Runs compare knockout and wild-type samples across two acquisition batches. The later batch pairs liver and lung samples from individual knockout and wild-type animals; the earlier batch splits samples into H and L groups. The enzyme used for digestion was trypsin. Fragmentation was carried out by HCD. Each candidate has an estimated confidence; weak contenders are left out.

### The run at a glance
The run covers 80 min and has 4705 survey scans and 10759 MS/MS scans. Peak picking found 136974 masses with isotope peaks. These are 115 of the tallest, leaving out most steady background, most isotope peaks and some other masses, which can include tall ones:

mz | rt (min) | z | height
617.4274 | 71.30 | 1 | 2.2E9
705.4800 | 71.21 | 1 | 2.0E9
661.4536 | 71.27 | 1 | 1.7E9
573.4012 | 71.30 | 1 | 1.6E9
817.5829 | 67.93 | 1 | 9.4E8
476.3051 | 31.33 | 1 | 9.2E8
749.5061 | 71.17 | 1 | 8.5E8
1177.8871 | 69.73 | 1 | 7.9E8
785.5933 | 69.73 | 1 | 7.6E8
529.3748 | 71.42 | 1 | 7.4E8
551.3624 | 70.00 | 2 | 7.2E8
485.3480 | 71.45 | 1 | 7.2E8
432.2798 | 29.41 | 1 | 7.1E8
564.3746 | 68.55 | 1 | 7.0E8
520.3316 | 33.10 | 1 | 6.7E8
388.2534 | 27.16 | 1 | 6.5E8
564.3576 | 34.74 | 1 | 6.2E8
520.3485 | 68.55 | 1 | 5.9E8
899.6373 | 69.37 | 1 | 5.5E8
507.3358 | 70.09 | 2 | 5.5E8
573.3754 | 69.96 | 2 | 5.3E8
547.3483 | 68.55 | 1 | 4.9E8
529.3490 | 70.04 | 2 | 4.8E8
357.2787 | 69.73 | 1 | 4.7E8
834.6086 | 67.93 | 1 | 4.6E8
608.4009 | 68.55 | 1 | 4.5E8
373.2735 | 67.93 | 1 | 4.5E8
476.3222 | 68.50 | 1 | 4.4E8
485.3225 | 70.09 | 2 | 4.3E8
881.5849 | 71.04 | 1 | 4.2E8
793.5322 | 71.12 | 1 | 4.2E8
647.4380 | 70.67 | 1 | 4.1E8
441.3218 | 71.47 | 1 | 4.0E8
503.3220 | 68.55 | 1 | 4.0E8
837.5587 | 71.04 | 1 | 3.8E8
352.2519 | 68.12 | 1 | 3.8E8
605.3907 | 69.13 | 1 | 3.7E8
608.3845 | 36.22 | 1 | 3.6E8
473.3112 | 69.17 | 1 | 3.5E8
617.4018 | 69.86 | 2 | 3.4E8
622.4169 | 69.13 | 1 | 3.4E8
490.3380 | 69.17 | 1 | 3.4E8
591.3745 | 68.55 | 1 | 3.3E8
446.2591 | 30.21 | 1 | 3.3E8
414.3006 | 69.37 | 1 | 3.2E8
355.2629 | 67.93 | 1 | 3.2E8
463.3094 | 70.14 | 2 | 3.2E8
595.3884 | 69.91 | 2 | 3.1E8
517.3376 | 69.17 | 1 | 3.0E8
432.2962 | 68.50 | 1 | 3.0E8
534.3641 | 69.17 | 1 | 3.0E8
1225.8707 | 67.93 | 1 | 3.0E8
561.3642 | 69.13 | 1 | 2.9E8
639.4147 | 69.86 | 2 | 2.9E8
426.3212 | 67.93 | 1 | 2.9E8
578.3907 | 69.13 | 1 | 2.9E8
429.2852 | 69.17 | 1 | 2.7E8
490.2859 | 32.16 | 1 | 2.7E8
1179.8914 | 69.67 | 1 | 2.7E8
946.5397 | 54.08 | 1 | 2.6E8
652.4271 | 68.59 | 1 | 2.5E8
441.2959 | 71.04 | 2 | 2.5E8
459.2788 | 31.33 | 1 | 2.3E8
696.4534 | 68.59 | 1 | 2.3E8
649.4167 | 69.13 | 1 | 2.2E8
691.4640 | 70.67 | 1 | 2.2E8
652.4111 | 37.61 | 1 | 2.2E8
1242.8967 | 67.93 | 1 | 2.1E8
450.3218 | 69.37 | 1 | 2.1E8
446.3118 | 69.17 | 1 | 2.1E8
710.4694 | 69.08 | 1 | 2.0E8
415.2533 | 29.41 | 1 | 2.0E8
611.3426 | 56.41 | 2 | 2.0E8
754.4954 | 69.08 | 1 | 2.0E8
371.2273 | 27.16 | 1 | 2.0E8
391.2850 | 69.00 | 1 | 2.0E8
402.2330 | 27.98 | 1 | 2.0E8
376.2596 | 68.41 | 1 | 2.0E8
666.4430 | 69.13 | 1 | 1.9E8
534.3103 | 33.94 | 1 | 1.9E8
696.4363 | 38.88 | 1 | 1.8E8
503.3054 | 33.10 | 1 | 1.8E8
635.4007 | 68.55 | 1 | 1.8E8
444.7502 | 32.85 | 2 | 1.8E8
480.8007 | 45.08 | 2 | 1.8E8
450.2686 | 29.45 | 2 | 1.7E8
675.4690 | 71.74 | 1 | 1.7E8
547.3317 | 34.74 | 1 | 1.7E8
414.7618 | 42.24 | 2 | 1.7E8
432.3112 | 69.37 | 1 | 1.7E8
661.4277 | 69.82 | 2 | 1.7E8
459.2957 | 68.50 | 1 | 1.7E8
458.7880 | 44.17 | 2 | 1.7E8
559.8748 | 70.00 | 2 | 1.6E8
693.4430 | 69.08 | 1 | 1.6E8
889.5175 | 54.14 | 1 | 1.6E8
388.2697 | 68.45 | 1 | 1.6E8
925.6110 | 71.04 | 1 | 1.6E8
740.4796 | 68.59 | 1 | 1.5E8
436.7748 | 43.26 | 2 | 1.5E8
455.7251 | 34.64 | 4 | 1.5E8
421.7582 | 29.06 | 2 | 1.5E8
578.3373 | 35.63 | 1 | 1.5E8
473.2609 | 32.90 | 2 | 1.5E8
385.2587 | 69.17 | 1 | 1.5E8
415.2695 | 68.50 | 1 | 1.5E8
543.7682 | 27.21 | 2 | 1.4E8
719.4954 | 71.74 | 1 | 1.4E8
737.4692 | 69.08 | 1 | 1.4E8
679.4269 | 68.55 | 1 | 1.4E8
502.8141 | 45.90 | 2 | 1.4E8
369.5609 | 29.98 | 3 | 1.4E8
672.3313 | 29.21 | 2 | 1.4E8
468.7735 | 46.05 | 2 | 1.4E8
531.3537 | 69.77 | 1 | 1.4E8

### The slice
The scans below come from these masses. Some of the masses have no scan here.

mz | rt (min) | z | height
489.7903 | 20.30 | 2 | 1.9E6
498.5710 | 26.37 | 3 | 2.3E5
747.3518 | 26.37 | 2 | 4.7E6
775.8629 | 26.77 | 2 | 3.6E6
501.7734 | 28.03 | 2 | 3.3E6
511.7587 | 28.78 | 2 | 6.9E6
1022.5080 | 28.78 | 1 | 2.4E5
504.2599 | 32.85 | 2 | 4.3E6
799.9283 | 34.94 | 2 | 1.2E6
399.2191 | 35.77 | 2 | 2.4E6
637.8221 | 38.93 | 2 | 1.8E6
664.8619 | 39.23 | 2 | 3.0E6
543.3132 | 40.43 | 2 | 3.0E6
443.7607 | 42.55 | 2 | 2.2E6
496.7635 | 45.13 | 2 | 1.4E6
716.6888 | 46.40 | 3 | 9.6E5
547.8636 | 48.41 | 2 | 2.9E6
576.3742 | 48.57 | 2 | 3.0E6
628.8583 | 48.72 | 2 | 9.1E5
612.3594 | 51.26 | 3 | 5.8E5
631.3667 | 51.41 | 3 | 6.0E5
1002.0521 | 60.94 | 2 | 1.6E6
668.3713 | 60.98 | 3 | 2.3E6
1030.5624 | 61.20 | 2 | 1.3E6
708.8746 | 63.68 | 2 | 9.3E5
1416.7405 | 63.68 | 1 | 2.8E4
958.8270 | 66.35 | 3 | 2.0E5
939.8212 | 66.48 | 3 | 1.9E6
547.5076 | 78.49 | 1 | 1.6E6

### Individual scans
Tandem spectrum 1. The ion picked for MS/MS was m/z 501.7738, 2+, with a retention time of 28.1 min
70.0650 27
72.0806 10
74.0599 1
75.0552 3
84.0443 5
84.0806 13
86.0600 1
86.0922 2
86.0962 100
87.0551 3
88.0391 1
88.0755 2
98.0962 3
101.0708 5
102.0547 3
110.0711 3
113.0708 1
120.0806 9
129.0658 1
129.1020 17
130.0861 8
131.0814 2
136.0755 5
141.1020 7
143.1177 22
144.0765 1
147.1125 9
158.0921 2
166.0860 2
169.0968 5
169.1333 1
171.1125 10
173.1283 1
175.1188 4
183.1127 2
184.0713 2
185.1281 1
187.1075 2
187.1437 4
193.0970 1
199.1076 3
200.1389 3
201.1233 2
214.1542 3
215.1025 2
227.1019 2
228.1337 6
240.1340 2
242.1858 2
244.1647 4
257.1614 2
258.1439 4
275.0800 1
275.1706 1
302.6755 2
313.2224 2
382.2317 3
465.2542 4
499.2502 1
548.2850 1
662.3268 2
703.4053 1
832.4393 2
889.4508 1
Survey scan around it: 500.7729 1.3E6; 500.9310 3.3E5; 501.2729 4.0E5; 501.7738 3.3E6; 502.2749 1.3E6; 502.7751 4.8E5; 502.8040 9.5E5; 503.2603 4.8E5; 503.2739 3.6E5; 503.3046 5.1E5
Proposed peptide: IGGINC(+57.02)LQK (near certain, 99%)
Matched peaks: Imm-L/I at 86.0962; a2 at 143.1177; y1-H2O at 129.1020; Imm-K-NH3 at 84.0806; b2 at 171.1125; y1 at 147.1125; y1-NH3 at 130.0861; b3 at 228.1337; Imm-Q at 101.0708; Imm-Q-NH3 at 84.0443; y2-NH3 at 258.1439; Imm-N at 87.0551; a3 at 200.1389; y5 at 662.3268; y2-H2O at 257.1614; y7 at 832.4393; int NC(+57.02) at 275.0800; y8 at 889.4508; y4 at 548.2850; y2 at 275.1706

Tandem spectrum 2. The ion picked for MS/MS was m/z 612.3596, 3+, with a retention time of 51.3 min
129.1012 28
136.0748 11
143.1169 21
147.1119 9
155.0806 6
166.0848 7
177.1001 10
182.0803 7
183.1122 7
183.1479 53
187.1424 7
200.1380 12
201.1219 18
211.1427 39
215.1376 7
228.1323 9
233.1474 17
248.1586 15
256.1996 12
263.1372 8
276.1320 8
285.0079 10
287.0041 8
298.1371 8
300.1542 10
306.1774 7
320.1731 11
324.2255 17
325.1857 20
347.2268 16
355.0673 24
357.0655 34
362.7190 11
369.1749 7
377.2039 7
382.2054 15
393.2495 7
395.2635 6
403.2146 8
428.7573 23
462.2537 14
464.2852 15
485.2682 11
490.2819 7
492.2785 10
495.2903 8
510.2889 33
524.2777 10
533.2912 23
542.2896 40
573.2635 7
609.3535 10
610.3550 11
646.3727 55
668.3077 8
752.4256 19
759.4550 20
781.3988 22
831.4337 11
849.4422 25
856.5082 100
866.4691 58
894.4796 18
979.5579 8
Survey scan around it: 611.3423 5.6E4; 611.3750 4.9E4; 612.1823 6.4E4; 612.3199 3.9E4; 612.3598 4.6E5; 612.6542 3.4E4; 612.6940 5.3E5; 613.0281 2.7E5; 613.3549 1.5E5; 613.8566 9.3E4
Proposed peptide: KEGGLGPLNIPLLADVTK (near certain, 99%)
Matched peaks: y8 at 856.5082; b9 at 866.4691; y6 at 646.3727; int PL-CO at 183.1479; b6 at 542.2896; int PL at 211.1427; int PLLAD at 510.2889; y1-H2O at 129.1012; b9-NH3 at 849.4422; y8++ at 428.7573; y5 at 533.2912; y7 at 759.4550; int PLN at 325.1857; b8 at 752.4256; int VT at 201.1219; int IPL at 324.2255; y3 at 347.2268; y2 at 248.1586; int GPLN at 382.2054; y4 at 462.2537; int LN-CO at 200.1380; b7++ at 320.1731; b5 at 485.2682; int PLLADV at 609.3535; int LAD at 300.1542; b6-H2O at 524.2777; int LN at 228.1323; y1 at 147.1119; b10 at 979.5579; b6-NH3++ at 263.1372; b3-NH3 at 298.1371; b10++ at 490.2819; int VT-H2O at 183.1122; int PLLA at 395.2635; int GP at 155.0806

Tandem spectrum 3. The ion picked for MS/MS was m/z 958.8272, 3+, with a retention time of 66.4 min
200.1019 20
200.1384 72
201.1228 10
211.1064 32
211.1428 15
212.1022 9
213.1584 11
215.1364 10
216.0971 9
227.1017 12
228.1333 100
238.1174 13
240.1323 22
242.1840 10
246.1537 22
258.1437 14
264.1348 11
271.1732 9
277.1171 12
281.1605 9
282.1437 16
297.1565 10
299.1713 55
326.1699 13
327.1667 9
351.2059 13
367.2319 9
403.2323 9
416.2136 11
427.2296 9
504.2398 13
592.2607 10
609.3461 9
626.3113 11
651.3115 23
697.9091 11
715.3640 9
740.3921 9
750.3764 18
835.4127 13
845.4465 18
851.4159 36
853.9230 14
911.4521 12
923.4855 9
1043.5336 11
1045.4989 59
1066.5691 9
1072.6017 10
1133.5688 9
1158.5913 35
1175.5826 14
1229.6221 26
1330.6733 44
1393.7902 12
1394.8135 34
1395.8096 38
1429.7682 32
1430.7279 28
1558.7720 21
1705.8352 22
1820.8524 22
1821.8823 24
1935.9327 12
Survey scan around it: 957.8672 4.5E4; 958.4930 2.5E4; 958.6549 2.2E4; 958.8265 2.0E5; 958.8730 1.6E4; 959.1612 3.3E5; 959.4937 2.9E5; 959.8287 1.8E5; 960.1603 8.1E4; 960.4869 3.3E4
Proposed peptide: NLAQVSTNLLDFEVTALH(+57.02)TVFEEAR (very likely, 90%)
Matched peaks: b2 at 228.1333; a2 at 200.1384; y8 at 1045.4989; b3 at 299.1713; y11 at 1330.6733; y7 at 851.4159; y9 at 1158.5913; y12 at 1429.7682; b2-NH3 at 211.1064; y10 at 1229.6221; y5 at 651.3115; y15 at 1820.8524; y14 at 1705.8352; y2 at 246.1537; y13 at 1558.7720; int AQ at 200.1019; y6 at 750.3764; b3-NH3 at 282.1437; y4 at 504.2398; int FE at 277.1171; int QVST at 416.2136; int VT at 201.1228; y12++ at 715.3640; b9-H2O at 923.4855; int TN at 216.0971; b3-H2O at 281.1605; b4 at 427.2296; a3 at 271.1732

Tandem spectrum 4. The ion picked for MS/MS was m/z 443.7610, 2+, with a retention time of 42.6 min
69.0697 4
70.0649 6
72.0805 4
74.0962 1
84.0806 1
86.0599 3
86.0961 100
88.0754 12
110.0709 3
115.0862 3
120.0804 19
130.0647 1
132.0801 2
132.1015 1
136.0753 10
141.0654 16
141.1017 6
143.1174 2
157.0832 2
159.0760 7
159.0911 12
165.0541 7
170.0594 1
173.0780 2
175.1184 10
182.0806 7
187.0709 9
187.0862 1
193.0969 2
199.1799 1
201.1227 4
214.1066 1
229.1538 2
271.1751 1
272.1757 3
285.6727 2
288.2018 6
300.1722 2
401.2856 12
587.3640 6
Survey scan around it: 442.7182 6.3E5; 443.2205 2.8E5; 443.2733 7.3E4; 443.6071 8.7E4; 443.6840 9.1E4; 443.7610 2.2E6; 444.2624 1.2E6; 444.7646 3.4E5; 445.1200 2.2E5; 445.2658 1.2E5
Proposed peptide: ADIWLIR (near certain, 98%)
Matched peaks: Imm-L/I at 86.0961; Imm-W at 159.0911; y3 at 401.2856; y1 at 175.1184; b2 at 187.0709; a2 at 159.0760; y2 at 288.2018; y4 at 587.3640; int IW-CO at 272.1757; y4-NH3++ at 285.6727; int IW at 300.1722; y2-NH3 at 271.1751

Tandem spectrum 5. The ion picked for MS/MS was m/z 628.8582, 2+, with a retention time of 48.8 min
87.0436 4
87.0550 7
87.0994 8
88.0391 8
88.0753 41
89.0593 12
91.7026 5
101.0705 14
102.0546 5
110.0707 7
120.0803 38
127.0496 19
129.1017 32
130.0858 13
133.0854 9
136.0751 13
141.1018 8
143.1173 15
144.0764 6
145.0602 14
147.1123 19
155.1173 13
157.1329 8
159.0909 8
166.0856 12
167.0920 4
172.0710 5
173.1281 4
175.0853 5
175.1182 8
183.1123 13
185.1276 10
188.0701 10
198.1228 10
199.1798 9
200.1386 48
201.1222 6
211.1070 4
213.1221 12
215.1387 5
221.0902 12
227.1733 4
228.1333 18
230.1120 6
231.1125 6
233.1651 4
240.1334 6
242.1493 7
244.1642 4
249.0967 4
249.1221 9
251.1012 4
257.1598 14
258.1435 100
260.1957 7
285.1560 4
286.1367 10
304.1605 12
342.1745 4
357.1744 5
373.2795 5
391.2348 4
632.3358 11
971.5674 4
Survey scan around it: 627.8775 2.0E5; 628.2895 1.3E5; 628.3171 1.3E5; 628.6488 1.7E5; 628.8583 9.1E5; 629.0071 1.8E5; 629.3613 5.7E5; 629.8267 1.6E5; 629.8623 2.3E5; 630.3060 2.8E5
Proposed peptide: (+57.02)-DLEDLQILIK (long shot, 35%)
Matched peaks: a2 at 258.1435; y1-H2O at 129.1017; y1 at 147.1123; Imm-Q at 101.0705; a1 at 145.0602; y1-NH3 at 130.0858; b2 at 286.1367; Imm-D at 88.0391; y2 at 260.1957; y3 at 373.2795; Imm-E at 102.0546; int DLQ at 357.1744; y8 at 971.5674

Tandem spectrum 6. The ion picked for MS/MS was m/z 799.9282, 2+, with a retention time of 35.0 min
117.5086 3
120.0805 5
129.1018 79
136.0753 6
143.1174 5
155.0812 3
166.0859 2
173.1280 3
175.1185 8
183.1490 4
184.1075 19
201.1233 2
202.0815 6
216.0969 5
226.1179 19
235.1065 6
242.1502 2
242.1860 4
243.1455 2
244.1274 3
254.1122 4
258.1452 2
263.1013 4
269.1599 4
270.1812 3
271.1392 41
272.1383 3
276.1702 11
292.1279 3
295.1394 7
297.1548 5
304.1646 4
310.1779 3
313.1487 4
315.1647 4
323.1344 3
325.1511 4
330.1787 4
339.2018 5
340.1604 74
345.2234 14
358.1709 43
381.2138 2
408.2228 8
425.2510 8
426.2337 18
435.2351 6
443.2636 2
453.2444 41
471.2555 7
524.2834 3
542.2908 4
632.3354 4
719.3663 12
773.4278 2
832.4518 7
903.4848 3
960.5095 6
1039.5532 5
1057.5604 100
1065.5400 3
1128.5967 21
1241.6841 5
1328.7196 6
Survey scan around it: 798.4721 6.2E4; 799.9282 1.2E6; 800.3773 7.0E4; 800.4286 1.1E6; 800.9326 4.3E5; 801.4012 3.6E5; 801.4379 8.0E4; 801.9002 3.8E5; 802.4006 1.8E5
Proposed peptide: (+57.02)-VNSLAPGAISGTEGLR (likely, 70%)
Matched peaks: y11 at 1057.5604; a1 at 129.1018; b3-H2O at 340.1604; b3 at 358.1709; b2 at 271.1392; b4-H2O at 453.2444; y12 at 1128.5967; int APG at 226.1179; int PGAIS at 426.2337; y3 at 345.2234; y7 at 719.3663; y1 at 175.1185; b4 at 471.2555; y8 at 832.4518; y10 at 960.5095; int NS at 202.0815; y14 at 1328.7196; int APGA at 297.1548; y11-H2O at 1039.5532; int LAPG at 339.2018; y13 at 1241.6841; y6 at 632.3354; b5 at 542.2908; int NSL at 315.1647; b2-NH3 at 254.1122; a3 at 330.1787; int PG at 155.0812; int SL-CO at 173.1280; b5-H2O at 524.2834; y9 at 903.4848; a4 at 443.2636; int ISG at 258.1452; a2 at 243.1455; int SL at 201.1233; int GAI at 242.1502

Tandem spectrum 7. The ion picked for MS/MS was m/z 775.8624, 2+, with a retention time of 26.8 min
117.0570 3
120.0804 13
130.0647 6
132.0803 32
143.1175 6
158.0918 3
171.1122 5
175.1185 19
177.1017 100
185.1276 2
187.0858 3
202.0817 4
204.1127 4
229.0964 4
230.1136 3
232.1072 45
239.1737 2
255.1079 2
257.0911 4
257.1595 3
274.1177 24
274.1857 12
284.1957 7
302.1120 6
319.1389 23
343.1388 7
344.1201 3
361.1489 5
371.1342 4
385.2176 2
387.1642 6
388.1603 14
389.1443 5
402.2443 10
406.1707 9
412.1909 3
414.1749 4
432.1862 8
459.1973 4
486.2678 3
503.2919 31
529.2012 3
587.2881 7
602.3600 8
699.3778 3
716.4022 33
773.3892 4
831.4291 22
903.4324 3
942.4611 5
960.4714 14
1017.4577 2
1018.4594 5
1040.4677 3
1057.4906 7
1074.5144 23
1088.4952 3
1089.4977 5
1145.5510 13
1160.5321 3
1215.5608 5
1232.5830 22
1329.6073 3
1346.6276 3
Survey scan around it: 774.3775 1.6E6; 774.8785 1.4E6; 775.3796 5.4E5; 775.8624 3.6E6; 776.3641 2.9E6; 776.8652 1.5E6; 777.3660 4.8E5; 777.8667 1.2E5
Proposed peptide: (+57.02)-FNSANEDNVTQVR (likely, 80%)
Matched peaks: a1 at 177.1017; y6 at 716.4022; y4 at 503.2919; b2 at 319.1389; y9 at 1074.5144; y7 at 831.4291; y11 at 1232.5830; y1 at 175.1185; b3-H2O at 388.1603; y8 at 960.4714; y10 at 1145.5510; Imm-F at 120.0804; y2 at 274.1857; y3 at 402.2443; b3 at 406.1707; y5 at 602.3600; y9-NH3 at 1057.4906; int NSAN at 387.1642; b2-NH3 at 302.1120; y8-H2O at 942.4611; b3-NH3 at 389.1443; y11-NH3 at 1215.5608; int NS at 202.0817; b4-H2O at 459.1973; y2-NH3 at 257.1595; y12 at 1346.6276; y6-NH3 at 699.3778; y4-NH3 at 486.2678; y12-NH3 at 1329.6073; y1-NH3 at 158.0918; int TQ at 230.1136; y3-NH3 at 385.2176

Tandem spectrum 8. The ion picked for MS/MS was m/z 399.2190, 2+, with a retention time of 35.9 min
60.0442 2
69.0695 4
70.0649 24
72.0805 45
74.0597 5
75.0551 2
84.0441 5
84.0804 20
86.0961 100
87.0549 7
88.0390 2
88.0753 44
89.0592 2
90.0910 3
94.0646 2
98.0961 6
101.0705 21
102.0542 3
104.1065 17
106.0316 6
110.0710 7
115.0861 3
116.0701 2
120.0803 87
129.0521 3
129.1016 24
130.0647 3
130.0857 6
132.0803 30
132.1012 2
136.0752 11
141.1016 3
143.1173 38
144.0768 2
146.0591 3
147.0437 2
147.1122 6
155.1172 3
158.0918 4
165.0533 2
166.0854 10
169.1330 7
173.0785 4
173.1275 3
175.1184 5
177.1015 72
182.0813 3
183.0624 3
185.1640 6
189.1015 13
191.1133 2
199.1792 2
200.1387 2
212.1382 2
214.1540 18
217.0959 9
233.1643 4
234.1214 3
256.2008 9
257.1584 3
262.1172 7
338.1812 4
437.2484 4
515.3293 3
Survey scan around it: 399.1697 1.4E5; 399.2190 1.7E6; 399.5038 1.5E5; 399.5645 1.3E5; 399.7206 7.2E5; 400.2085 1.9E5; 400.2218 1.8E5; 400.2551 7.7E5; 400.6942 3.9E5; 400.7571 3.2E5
Proposed peptide: no confident match

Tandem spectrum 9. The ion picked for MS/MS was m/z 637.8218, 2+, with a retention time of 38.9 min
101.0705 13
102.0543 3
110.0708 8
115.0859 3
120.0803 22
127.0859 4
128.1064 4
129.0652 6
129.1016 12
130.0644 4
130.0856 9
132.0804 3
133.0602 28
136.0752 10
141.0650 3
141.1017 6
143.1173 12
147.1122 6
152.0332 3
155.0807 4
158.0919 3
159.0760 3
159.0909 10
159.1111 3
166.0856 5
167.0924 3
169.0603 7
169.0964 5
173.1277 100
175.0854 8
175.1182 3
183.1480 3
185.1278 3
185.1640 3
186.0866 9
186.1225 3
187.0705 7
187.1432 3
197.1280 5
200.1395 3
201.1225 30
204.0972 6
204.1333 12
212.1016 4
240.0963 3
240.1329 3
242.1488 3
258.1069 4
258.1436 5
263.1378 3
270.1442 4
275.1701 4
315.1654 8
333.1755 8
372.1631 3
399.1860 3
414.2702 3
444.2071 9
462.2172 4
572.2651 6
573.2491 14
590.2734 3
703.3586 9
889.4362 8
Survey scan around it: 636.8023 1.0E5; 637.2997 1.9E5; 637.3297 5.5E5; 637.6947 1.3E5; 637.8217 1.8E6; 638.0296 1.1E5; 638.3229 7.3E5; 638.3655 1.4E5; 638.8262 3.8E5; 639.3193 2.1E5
Proposed peptide: SLGQWLQEE(+57.02)K (likely, 75%)
Matched peaks: a2 at 173.1277; b2 at 201.1225; y4-NH3 at 573.2491; Imm-Q at 101.0705; y1-H2O at 129.1016; Imm-W at 159.0909; y3-H2O at 444.2071; int GQ at 186.0866; y5 at 703.3586; y1-NH3 at 130.0856; y2 at 333.1755; y2-H2O at 315.1654; y6 at 889.4362; y4-H2O at 572.2651; y1 at 147.1122; b3 at 258.1436; y3 at 462.2172; int QE at 258.1069; int GQ-CO at 158.0919; b3-H2O at 240.1329; Imm-E at 102.0543; int GQW at 372.1631; int LQ at 242.1488; y4 at 590.2734; int QE-H2O at 240.0963

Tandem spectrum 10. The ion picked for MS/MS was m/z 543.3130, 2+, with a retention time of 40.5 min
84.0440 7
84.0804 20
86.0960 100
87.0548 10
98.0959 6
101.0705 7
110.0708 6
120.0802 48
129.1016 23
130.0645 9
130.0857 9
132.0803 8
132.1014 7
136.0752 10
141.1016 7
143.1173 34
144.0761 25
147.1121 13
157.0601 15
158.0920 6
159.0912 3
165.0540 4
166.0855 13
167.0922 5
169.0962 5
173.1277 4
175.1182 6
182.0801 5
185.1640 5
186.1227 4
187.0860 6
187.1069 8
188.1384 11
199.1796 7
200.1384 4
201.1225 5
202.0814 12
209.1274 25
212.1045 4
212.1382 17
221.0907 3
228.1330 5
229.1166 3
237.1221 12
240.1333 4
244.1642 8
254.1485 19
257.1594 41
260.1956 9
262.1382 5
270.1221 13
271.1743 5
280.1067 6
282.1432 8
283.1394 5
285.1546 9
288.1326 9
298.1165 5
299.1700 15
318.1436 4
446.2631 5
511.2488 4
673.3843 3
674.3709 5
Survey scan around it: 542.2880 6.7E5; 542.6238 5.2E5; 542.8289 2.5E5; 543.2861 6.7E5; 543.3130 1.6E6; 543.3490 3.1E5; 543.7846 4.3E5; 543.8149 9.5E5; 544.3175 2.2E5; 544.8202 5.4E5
Proposed peptide: AEVINILADK (long shot, 25%) / (+57.02)-QLLADLIDK (long shot, 25%)
Matched peaks under the best match: Imm-L/I at 86.0960; y1-H2O at 129.1016; Imm-K-NH3 at 84.0804; y1 at 147.1121; Imm-N at 87.0548; y1-NH3 at 130.0857; b3-H2O at 282.1432; Imm-E-H2O at 84.0440; y2 at 262.1382; y5-H2O++ at 271.1743; y4 at 446.2631; y6 at 673.3843

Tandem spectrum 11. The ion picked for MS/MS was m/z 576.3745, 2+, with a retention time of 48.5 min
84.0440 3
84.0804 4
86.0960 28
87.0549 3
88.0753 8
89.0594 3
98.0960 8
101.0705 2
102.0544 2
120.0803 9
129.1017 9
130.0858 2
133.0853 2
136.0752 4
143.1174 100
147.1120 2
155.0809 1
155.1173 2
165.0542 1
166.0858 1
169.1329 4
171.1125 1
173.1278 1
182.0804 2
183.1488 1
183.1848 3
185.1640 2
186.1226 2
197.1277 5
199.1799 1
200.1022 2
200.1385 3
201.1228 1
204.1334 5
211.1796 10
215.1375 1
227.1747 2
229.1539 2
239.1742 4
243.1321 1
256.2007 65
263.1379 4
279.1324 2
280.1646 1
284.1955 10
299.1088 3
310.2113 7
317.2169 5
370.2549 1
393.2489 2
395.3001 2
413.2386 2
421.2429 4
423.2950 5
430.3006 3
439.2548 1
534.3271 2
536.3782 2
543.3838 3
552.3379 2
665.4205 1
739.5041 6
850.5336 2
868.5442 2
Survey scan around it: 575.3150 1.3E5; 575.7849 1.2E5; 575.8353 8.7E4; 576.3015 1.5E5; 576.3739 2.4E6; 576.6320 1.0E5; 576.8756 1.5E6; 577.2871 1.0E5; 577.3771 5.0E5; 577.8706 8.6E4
Proposed peptide: (+57.02)-LLEPVLLLGK (likely, 75%)
Matched peaks: a1 at 143.1174; a2 at 256.2007; Imm-L/I at 86.0960; b2 at 284.1955; y1-H2O at 129.1017; int PVL at 310.2113; y7 at 739.5041; int PV at 197.1277; y2 at 204.1334; int PVLL at 423.2950; y3 at 317.2169; int PV-CO at 169.1329; Imm-K-NH3 at 84.0804; y5 at 543.3838; y4 at 430.3006; Imm-E-H2O at 84.0440; y1 at 147.1120; y8 at 868.5442; b3 at 413.2386; int PVLLL at 536.3782; Imm-E at 102.0544; y8-H2O at 850.5336; y1-NH3 at 130.0858; int LL at 227.1747; y2-H2O at 186.1226; int LL-CO at 199.1799; b1 at 171.1125; y7++ at 370.2549; int LEPV at 439.2548; int LE at 243.1321; int LE-CO at 215.1375

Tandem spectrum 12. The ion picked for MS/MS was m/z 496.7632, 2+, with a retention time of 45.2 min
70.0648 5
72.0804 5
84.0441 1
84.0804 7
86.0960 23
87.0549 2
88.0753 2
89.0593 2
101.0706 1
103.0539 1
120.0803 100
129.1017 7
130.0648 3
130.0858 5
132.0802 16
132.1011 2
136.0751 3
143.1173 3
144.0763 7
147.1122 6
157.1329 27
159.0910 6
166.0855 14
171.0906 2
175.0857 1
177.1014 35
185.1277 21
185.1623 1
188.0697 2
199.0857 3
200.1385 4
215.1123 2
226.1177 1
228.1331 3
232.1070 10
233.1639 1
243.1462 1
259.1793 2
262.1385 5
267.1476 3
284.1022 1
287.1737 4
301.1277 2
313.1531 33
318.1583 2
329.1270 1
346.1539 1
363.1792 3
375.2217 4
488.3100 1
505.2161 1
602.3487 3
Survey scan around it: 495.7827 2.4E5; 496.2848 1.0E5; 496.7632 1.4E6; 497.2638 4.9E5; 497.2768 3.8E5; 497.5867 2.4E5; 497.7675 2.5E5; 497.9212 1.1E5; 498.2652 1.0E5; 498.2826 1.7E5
Proposed peptide: (+57.02)-FWNILDK (likely, 75%)
Matched peaks: Imm-F at 120.0803; a1 at 177.1014; Imm-L/I at 86.0960; Imm-K-NH3 at 84.0804; y1-H2O at 129.1017; Imm-W at 159.0910; y1 at 147.1122; y1-NH3 at 130.0858; y2 at 262.1385; y3 at 375.2217; int NI-CO at 200.1385; y5 at 602.3487; a2 at 363.1792; int NI at 228.1331; int WN at 301.1277; Imm-N at 87.0549; b3 at 505.2161; y4 at 488.3100

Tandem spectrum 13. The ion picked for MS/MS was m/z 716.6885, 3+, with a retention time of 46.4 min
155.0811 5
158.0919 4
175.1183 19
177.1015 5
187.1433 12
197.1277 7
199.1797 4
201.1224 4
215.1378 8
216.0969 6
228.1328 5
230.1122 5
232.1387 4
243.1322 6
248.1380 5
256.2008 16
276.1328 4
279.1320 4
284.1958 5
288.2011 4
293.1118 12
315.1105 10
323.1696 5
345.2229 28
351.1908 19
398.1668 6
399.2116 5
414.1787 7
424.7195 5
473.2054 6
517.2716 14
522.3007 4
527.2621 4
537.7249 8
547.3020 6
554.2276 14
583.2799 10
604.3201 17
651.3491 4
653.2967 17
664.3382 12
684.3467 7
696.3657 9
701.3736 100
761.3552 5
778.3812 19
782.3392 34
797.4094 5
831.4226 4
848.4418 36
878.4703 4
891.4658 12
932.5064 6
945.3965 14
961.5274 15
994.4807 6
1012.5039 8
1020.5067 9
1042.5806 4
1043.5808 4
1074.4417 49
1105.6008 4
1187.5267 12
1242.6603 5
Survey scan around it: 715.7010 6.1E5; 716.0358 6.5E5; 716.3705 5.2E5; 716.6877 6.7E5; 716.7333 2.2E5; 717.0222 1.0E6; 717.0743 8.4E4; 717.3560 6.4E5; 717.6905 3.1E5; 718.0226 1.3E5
Proposed peptide: GSSH(+57.02)QVEYEILFPGC(+57.02)VLR (toss-up, 45%) / (+57.02)-GSSHQVEYEILFPGC(+57.02)VLR (long shot, 30%)
Matched peaks under the best match: y6 at 701.3736; b9 at 1074.4417; y7 at 848.4418; b7 at 782.3392; y1 at 175.1183; y6++ at 351.1908; y5 at 604.3201; b6 at 653.2967; y8 at 961.5274; b8 at 945.3965; b5 at 554.2276; b10 at 1187.5267; int EY at 293.1118; int PGC(+57.02) at 315.1105; b9++ at 537.7249; int EI-CO at 215.1378; int PGC(+57.02)V at 414.1787; y6-NH3 at 684.3467; b8++ at 473.2054; y4 at 547.3020; int EI at 243.1322; int QV at 228.1328; y7++ at 424.7195; int PG at 155.0811; int PGC(+57.02)VL at 527.2621; y1-NH3 at 158.0919; y7-NH3 at 831.4226; y2 at 288.2011

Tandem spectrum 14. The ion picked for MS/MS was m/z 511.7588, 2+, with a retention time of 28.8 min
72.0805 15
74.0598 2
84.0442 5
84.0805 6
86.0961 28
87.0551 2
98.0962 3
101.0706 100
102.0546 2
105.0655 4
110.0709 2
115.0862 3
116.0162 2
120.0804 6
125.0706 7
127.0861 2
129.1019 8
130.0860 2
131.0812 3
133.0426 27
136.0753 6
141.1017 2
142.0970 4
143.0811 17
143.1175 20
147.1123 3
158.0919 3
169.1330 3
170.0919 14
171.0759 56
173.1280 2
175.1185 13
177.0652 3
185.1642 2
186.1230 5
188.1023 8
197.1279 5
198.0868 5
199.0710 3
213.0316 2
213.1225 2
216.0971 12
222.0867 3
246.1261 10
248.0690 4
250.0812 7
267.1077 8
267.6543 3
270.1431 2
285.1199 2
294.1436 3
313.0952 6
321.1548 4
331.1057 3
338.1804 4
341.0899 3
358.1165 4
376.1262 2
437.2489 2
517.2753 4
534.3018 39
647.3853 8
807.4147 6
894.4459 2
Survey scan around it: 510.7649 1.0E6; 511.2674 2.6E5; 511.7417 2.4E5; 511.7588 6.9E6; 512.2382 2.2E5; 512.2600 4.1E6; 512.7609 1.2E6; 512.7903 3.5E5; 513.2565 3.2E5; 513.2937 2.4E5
Proposed peptide: (+57.02)-ASC(+57.02)LPVYR (very likely, 85%)
Matched peaks: a1 at 101.0706; y4 at 534.3018; Imm-L/I at 86.0961; Imm-C(cam) at 133.0426; Imm-V at 72.0805; y1 at 175.1185; b2 at 216.0971; a2 at 188.1023; y5 at 647.3853; Imm-Y at 136.0753; y6 at 807.4147; b2-H2O at 198.0868; int PV at 197.1279; b3-H2O at 358.1165; y4-NH3 at 517.2753; y2 at 338.1804; y2-NH3 at 321.1548; int SC(+57.02) at 248.0690; int PV-CO at 169.1330; y1-NH3 at 158.0919; y4++ at 267.6543; y3 at 437.2489; b3 at 376.1262; y7 at 894.4459

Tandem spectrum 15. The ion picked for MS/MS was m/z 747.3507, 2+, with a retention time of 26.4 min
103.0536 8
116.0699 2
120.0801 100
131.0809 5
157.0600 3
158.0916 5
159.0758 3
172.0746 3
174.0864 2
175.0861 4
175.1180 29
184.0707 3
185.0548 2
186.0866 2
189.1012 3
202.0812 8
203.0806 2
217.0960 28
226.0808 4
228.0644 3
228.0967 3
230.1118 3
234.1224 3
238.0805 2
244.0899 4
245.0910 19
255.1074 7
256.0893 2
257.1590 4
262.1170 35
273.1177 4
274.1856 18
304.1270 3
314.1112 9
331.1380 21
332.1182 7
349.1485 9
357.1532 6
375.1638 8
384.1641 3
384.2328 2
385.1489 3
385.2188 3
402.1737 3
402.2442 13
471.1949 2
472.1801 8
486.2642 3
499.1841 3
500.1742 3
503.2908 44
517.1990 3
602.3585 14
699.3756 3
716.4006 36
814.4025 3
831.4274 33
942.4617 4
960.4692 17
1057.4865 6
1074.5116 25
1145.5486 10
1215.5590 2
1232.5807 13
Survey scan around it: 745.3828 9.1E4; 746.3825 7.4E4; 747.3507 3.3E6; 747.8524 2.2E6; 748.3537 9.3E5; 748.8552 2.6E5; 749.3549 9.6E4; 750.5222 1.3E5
Proposed peptide: FNSANEDNVTQVR (near certain, 99%)
Matched peaks: Imm-F at 120.0801; y4 at 503.2908; y6 at 716.4006; b2 at 262.1170; y7 at 831.4274; y1 at 175.1180; y9 at 1074.5116; b3-H2O at 331.1380; b2-NH3 at 245.0910; y2 at 274.1856; y8 at 960.4692; y5 at 602.3585; y11 at 1232.5807; y3 at 402.2442; y10 at 1145.5486; b3 at 349.1485; int NS at 202.0812; b3-NH3 at 332.1182; int NSA-H2O at 255.1074; y9-NH3 at 1057.4865; y1-NH3 at 158.0916; int SA-CO at 131.0809; y8-H2O at 942.4617; int NE at 244.0899; y2-NH3 at 257.1590; int NE-H2O at 226.0808; int NSA at 273.1177; y4-NH3 at 486.2642; y6-NH3 at 699.3756; int SA at 159.0758; a2 at 234.1224; y7-NH3 at 814.4025; int NS-H2O at 184.0707; int TQ at 230.1118; b4-H2O at 402.1737; b5-NH3 at 517.1990; y3-NH3 at 385.2188; y11-NH3 at 1215.5590; int NS-CO at 174.0864; y3-H2O at 384.2328; int AN at 186.0866

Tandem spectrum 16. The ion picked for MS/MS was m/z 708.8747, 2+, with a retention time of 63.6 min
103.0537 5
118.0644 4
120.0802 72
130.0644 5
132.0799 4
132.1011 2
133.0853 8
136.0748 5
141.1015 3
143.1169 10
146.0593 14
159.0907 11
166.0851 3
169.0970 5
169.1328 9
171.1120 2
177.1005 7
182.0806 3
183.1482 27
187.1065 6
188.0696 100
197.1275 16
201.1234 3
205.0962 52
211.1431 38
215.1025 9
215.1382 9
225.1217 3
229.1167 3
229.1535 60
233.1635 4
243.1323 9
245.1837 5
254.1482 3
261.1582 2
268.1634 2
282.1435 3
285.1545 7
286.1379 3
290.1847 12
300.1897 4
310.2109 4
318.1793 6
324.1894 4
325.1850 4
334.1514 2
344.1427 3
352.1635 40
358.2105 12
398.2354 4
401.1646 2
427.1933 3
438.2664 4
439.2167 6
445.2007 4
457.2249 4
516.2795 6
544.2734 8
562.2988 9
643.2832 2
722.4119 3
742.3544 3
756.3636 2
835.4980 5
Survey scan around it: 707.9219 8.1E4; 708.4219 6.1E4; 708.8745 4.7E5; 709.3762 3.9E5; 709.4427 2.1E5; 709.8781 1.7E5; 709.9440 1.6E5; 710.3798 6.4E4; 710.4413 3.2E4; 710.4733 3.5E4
Proposed peptide: ELVDVEGIPLFW (near certain, 99%)
Matched peaks: Imm-F at 120.0802; y1 at 205.0962; y2 at 352.1635; int PLF at 358.2105; Imm-W at 159.0907; b2 at 243.1323; y4 at 562.2988; a2 at 215.1382; b4-H2O at 439.2167; b4 at 457.2249; b3-H2O at 324.1894; int DVE at 344.1427; b2-H2O at 225.1217; int VEG at 286.1379; b7 at 742.3544; y2-H2O at 334.1514; int DVEG at 401.1646; int GIP at 268.1634

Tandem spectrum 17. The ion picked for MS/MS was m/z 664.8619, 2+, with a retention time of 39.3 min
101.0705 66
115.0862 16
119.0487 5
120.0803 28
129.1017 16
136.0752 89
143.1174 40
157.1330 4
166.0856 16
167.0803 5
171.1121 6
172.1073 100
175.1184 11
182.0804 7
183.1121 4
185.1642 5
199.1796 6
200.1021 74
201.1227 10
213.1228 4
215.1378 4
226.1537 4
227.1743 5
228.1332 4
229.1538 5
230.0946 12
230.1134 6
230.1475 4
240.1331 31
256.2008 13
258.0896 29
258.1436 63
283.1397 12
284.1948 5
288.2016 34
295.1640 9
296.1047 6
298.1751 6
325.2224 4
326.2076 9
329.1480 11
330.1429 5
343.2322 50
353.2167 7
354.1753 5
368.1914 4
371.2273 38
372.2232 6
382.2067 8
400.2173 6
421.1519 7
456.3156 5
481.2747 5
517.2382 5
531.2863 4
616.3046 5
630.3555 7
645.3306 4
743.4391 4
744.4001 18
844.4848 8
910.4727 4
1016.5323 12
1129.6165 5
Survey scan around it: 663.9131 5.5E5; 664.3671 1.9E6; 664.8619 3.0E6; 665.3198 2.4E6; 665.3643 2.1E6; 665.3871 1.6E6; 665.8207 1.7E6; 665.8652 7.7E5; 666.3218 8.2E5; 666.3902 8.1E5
Proposed peptide: (+57.02)-AAIGDTLVQDIR (likely, 70%)
Matched peaks: a2 at 172.1073; b2 at 200.1021; a1 at 101.0705; y2 at 288.2016; y9 at 1016.5323; y1 at 175.1184; y7 at 844.4848; y5 at 630.3555; y6++ at 372.2232; y10 at 1129.6165; y6 at 743.4391; y4 at 531.2863

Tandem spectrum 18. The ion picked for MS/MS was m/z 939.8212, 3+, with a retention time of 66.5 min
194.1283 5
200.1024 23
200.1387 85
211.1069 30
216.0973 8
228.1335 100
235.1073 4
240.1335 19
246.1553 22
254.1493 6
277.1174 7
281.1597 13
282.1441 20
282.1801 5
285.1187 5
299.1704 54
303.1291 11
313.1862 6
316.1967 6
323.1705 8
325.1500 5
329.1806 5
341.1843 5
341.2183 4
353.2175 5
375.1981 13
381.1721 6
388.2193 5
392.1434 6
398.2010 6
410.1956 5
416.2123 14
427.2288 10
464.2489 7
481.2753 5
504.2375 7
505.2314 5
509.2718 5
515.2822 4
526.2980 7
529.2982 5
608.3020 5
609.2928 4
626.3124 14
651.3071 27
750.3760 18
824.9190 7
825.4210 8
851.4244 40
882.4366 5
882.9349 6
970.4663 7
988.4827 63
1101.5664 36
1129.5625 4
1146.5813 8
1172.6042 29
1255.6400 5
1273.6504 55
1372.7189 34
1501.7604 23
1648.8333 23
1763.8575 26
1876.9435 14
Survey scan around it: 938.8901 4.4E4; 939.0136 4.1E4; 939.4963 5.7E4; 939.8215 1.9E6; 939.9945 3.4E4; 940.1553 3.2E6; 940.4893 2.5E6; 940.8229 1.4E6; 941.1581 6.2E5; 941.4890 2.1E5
Against scan 3, this peptide measures about 57.02 Da lighter. Shared peaks include scan 3's b2, b3, b4, y2, y4, y5, y6 and y7. Shifted by that mass: that scan's y8 to 988.4827, y9 to 1101.5664, y10 to 1172.6042, y11 to 1273.6504, y13 to 1501.7604.
Proposed peptide: NLAQVSTNLLDFEVTALHTVFEEAR (near certain, 99%)
Matched peaks: b2 at 228.1335; a2 at 200.1387; y8 at 988.4827; y11 at 1273.6504; b3 at 299.1704; y7 at 851.4244; y9 at 1101.5664; y12 at 1372.7189; b2-NH3 at 211.1069; y10 at 1172.6042; y5 at 651.3071; y15 at 1763.8575; y14 at 1648.8333; y13 at 1501.7604; int AQ at 200.1024; y2 at 246.1553; b3-NH3 at 282.1441; y6 at 750.3760; int QVST at 416.2123; y16 at 1876.9435; y3 at 375.1981; b3-H2O at 281.1597; int STN at 303.1291; b4 at 427.2288; y14++ iso1 at 825.4210; int TN at 216.0973; y20++ at 1146.5813; y4 at 504.2375; b5 at 526.2980; int FE at 277.1174; y8-H2O at 970.4663; y14++ at 824.9190; y15++ iso1 at 882.9349; int DFE at 392.1434; int LAQ at 313.1862; int TNL at 329.1806; y11-H2O at 1255.6400; b5-NH3 at 509.2718; int LDFE at 505.2314; int STN-H2O at 285.1187; y15++ at 882.4366; int NLL at 341.2183

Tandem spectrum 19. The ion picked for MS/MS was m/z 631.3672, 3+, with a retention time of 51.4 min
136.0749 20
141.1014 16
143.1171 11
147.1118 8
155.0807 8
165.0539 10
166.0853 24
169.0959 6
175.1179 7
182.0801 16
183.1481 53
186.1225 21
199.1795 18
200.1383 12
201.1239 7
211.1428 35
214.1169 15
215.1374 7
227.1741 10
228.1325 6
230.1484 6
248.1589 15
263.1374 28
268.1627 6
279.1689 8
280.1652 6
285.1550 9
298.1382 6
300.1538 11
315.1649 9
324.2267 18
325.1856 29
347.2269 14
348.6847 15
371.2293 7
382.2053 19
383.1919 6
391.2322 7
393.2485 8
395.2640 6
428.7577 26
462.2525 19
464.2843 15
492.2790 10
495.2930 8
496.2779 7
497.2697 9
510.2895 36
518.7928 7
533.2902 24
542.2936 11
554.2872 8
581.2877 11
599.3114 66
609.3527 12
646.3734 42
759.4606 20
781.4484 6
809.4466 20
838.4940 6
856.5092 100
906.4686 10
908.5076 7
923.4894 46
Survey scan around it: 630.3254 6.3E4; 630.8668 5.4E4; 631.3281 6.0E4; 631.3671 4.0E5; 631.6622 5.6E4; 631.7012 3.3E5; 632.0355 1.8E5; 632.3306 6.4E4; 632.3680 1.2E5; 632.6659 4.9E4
Against scan 2, the neutral mass is about 57.02 Da heavier. Shared peaks include that scan's y2, y3, y4, y5, y6, y7, y8 and y8++. Shifted by that mass, divided by the ion's charge: scan 2's b5 to 542.2936, b6 to 599.3114, b7++ to 348.6847, b8 to 809.4466, b9 to 923.4894.
Proposed peptide: (+57.02)-KEGGLGPLNIPLLADVTK (very likely, 90%)
Matched peaks: y8 at 856.5092; b6 at 599.3114; int PL-CO at 183.1481; b9 at 923.4894; y6 at 646.3734; int PLLAD at 510.2895; int PL at 211.1428; int PLN at 325.1856; b5-NH3++ at 263.1374; y8++ at 428.7577; y5 at 533.2902; b1 at 186.1225; y7 at 759.4606; b8 at 809.4466; y4 at 462.2525; int GPLN at 382.2053; int LL-CO at 199.1795; int IPL at 324.2267; y2 at 248.1589; b7++ at 348.6847; y3 at 347.2269; int PLLADV at 609.3527; int LN-CO at 200.1383; int LAD at 300.1538; b5 at 542.2936; b9-NH3 at 906.4686; int LL at 227.1741; b2 at 315.1649; int GGLG at 285.1550; y1 at 147.1118; int GP at 155.0807; int VT at 201.1239; y7-H2O++ at 371.2293; b10++ at 518.7928; int PLLA at 395.2640; y2-H2O at 230.1484; a8 at 781.4484; y8-H2O at 838.4940; int LGP at 268.1627; int LN at 228.1325; b2-NH3 at 298.1382

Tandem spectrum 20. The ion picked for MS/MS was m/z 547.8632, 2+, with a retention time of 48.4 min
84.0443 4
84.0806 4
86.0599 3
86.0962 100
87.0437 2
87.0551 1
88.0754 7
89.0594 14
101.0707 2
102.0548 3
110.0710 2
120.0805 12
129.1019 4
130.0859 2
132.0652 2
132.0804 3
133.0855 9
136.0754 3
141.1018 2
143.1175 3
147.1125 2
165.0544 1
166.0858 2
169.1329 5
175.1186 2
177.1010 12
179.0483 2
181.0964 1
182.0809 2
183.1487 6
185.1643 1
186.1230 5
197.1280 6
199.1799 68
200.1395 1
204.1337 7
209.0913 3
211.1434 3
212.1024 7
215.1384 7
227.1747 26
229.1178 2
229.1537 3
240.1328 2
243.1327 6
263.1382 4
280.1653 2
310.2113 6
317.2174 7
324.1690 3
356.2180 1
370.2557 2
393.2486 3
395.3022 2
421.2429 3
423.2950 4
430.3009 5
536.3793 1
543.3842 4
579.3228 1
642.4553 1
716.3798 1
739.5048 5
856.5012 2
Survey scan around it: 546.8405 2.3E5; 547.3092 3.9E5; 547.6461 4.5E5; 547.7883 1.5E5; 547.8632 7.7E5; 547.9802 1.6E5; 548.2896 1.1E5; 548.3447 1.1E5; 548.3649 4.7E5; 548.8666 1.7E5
Proposed peptide: LLEPVLLLGK (near certain, 99%)
Matched peaks: Imm-L/I at 86.0962; a2 at 199.1799; b2 at 227.1747; y2 at 204.1337; y3 at 317.2174; int LE-CO at 215.1384; int PV at 197.1280; int LE at 243.1327; int PVL at 310.2113; y7 at 739.5048; y2-H2O at 186.1230; y4 at 430.3009; int PV-CO at 169.1329; y1-H2O at 129.1019; y5 at 543.3842; int PVLL at 423.2950; Imm-K-NH3 at 84.0806; Imm-E-H2O at 84.0443; Imm-E at 102.0548; y7++ at 370.2557; y1 at 147.1125; y1-NH3 at 130.0859; y6 at 642.4553; int PVLLL at 536.3793; b3 at 356.2180

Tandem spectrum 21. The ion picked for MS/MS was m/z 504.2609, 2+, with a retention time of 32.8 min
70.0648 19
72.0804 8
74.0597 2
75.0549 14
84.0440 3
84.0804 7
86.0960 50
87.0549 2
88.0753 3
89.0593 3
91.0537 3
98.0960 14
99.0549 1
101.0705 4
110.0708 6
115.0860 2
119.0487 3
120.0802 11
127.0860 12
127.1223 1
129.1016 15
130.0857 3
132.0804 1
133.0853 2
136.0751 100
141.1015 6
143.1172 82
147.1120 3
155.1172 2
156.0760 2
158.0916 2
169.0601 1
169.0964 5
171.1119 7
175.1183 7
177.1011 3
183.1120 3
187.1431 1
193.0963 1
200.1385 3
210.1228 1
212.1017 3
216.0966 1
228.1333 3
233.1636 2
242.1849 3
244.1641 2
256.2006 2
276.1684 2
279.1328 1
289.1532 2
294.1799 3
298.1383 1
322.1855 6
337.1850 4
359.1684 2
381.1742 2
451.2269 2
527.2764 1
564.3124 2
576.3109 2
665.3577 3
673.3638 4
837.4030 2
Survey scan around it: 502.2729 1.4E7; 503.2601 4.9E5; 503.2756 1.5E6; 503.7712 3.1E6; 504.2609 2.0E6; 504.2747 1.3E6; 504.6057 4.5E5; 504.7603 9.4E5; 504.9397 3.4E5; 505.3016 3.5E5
Proposed peptide: (+57.02)-IGDTIEFR (likely, 75%)
Matched peaks: a1 at 143.1172; Imm-L/I at 86.0960; Imm-F at 120.0802; y1 at 175.1183; b1 at 171.1119; y2 at 322.1855; b2 at 228.1333; a2 at 200.1385; y5 at 665.3577; Imm-E-H2O at 84.0440; y3 at 451.2269; y7 at 837.4030; Imm-T at 74.0597; y1-NH3 at 158.0916; y4 at 564.3124; b2-H2O at 210.1228

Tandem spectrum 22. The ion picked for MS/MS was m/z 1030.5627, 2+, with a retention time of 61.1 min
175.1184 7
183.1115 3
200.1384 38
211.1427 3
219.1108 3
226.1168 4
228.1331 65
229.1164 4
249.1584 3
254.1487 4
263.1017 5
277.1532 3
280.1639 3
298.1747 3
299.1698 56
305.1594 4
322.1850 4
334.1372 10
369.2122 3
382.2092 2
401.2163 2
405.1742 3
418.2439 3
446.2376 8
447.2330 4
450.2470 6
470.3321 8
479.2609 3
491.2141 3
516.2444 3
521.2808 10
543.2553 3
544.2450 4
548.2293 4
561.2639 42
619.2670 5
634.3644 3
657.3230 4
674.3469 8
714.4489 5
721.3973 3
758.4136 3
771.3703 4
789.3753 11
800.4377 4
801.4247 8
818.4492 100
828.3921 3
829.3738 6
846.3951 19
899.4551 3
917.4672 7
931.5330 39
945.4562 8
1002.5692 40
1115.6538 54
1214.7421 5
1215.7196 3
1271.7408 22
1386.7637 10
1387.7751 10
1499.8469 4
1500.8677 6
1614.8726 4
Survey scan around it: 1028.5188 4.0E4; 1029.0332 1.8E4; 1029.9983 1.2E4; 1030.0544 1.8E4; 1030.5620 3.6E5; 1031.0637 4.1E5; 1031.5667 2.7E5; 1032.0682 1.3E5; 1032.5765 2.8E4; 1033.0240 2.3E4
Proposed peptide: (+57.02)-VAAFDLDGVLALPSIAGAFR (likely, 70%)
Matched peaks: y8 at 818.4492; b2 at 228.1331; b3 at 299.1698; y11 at 1115.6538; b5 at 561.2639; y10 at 1002.5692; y9 at 931.5330; a2 at 200.1384; y13 at 1271.7408; b8 at 846.3951; b7 at 789.3753; y14 iso1 at 1387.7751; y14 at 1386.7637; y5 at 521.2808; int AFD at 334.1372; b9 at 945.4562; y8-NH3 at 801.4247; b4 at 446.2376; b6 at 674.3469; y1 at 175.1184; a9 at 917.4672; y4 at 450.2470; int FD at 263.1017; int DL at 229.1164; y2 at 322.1850; y16 at 1614.8726; y8-H2O at 800.4377; y2-NH3 at 305.1594; y15 at 1499.8469; b7-H2O at 771.3703; int ALPS at 369.2122; int AF at 219.1108; int AAFD at 405.1742; int FDLD at 491.2141; int LPS-H2O at 280.1639; y6 at 634.3644; y7 at 721.3973; b8-H2O at 828.3921; a4 at 418.2439; b5-H2O at 543.2553; int LP at 211.1427; int LPS at 298.1747

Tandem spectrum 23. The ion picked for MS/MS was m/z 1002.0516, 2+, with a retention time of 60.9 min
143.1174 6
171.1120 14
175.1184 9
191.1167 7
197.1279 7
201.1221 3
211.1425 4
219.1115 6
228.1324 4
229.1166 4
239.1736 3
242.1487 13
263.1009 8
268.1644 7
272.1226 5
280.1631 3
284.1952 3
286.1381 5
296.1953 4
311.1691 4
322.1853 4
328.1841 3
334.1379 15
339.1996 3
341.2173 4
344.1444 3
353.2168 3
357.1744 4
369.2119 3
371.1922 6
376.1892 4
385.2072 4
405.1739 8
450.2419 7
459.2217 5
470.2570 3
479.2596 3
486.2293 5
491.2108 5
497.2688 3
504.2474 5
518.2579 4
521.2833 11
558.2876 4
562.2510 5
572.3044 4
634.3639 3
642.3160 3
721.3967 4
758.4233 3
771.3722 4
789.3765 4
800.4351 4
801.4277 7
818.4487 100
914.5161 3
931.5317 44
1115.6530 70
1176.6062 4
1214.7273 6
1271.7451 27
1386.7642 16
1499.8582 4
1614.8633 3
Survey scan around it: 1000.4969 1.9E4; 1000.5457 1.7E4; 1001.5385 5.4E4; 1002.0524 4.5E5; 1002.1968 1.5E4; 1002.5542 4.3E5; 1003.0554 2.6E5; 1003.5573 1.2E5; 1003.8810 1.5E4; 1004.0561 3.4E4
Proposed peptide: VAAFDLDGVLALPSIAGAFR (near certain, 99%)
Matched peaks: y8 at 818.4487; y11 at 1115.6530; y9 at 931.5317; y13 at 1271.7451; y14 at 1386.7642; int AFD at 334.1379; b2 at 171.1120; b3 at 242.1487; y5 at 521.2833; y1 at 175.1184; int FD at 263.1009; int AAFD at 405.1739; y8-NH3 at 801.4277; int AF-CO at 191.1167; y4 at 450.2419; int AF at 219.1115; y12 at 1214.7273; a2 at 143.1174; b5 at 504.2474; int DGV at 272.1226; b5-H2O at 486.2293; int FDLD at 491.2108; int LDG at 286.1381; int GVLA at 341.2173; b8 at 789.3765; y15 at 1499.8582; int DL at 229.1166; y7 at 721.3967; y8-H2O at 800.4351; b8-H2O at 771.3722; int LP at 211.1425; int LDGV at 385.2072; y2 at 322.1853; y16 at 1614.8633; y9-NH3 at 914.5161; int SI at 201.1221; int PSIAGA at 497.2688; int VLA at 284.1952; int ALPS at 369.2119; y6 at 634.3639; int DLD at 344.1444

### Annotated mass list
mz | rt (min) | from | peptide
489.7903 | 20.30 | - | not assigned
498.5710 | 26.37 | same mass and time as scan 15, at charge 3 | FNSANEDNVTQVR
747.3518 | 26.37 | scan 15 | FNSANEDNVTQVR
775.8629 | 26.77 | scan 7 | (+57.02)-FNSANEDNVTQVR (uncertain)
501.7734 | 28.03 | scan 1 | IGGINC(+57.02)LQK
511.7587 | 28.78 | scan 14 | (+57.02)-ASC(+57.02)LPVYR
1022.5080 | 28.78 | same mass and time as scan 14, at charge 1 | (+57.02)-ASC(+57.02)LPVYR
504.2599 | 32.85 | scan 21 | (+57.02)-IGDTIEFR (uncertain)
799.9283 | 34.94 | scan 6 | (+57.02)-VNSLAPGAISGTEGLR (uncertain)
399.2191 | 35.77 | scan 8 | not assigned
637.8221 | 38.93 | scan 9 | SLGQWLQEE(+57.02)K (uncertain)
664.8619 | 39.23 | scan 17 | (+57.02)-AAIGDTLVQDIR (uncertain)
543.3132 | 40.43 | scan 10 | AEVINILADK (only a guess)
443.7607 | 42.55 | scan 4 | ADIWLIR
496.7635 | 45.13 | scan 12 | (+57.02)-FWNILDK (uncertain)
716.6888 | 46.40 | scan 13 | GSSH(+57.02)QVEYEILFPGC(+57.02)VLR (only a guess)
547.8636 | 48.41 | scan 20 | LLEPVLLLGK
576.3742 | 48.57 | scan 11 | (+57.02)-LLEPVLLLGK (uncertain)
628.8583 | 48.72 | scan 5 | (+57.02)-DLEDLQILIK (only a guess)
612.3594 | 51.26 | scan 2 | KEGGLGPLNIPLLADVTK
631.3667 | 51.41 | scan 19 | (+57.02)-KEGGLGPLNIPLLADVTK
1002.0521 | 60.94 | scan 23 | VAAFDLDGVLALPSIAGAFR
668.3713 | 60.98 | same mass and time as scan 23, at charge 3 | VAAFDLDGVLALPSIAGAFR
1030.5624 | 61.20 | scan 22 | (+57.02)-VAAFDLDGVLALPSIAGAFR (uncertain)
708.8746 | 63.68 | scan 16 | ELVDVEGIPLFW
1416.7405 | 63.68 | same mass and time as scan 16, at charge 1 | ELVDVEGIPLFW
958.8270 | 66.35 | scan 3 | NLAQVSTNLLDFEVTALH(+57.02)TVFEEAR
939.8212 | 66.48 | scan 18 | NLAQVSTNLLDFEVTALHTVFEEAR
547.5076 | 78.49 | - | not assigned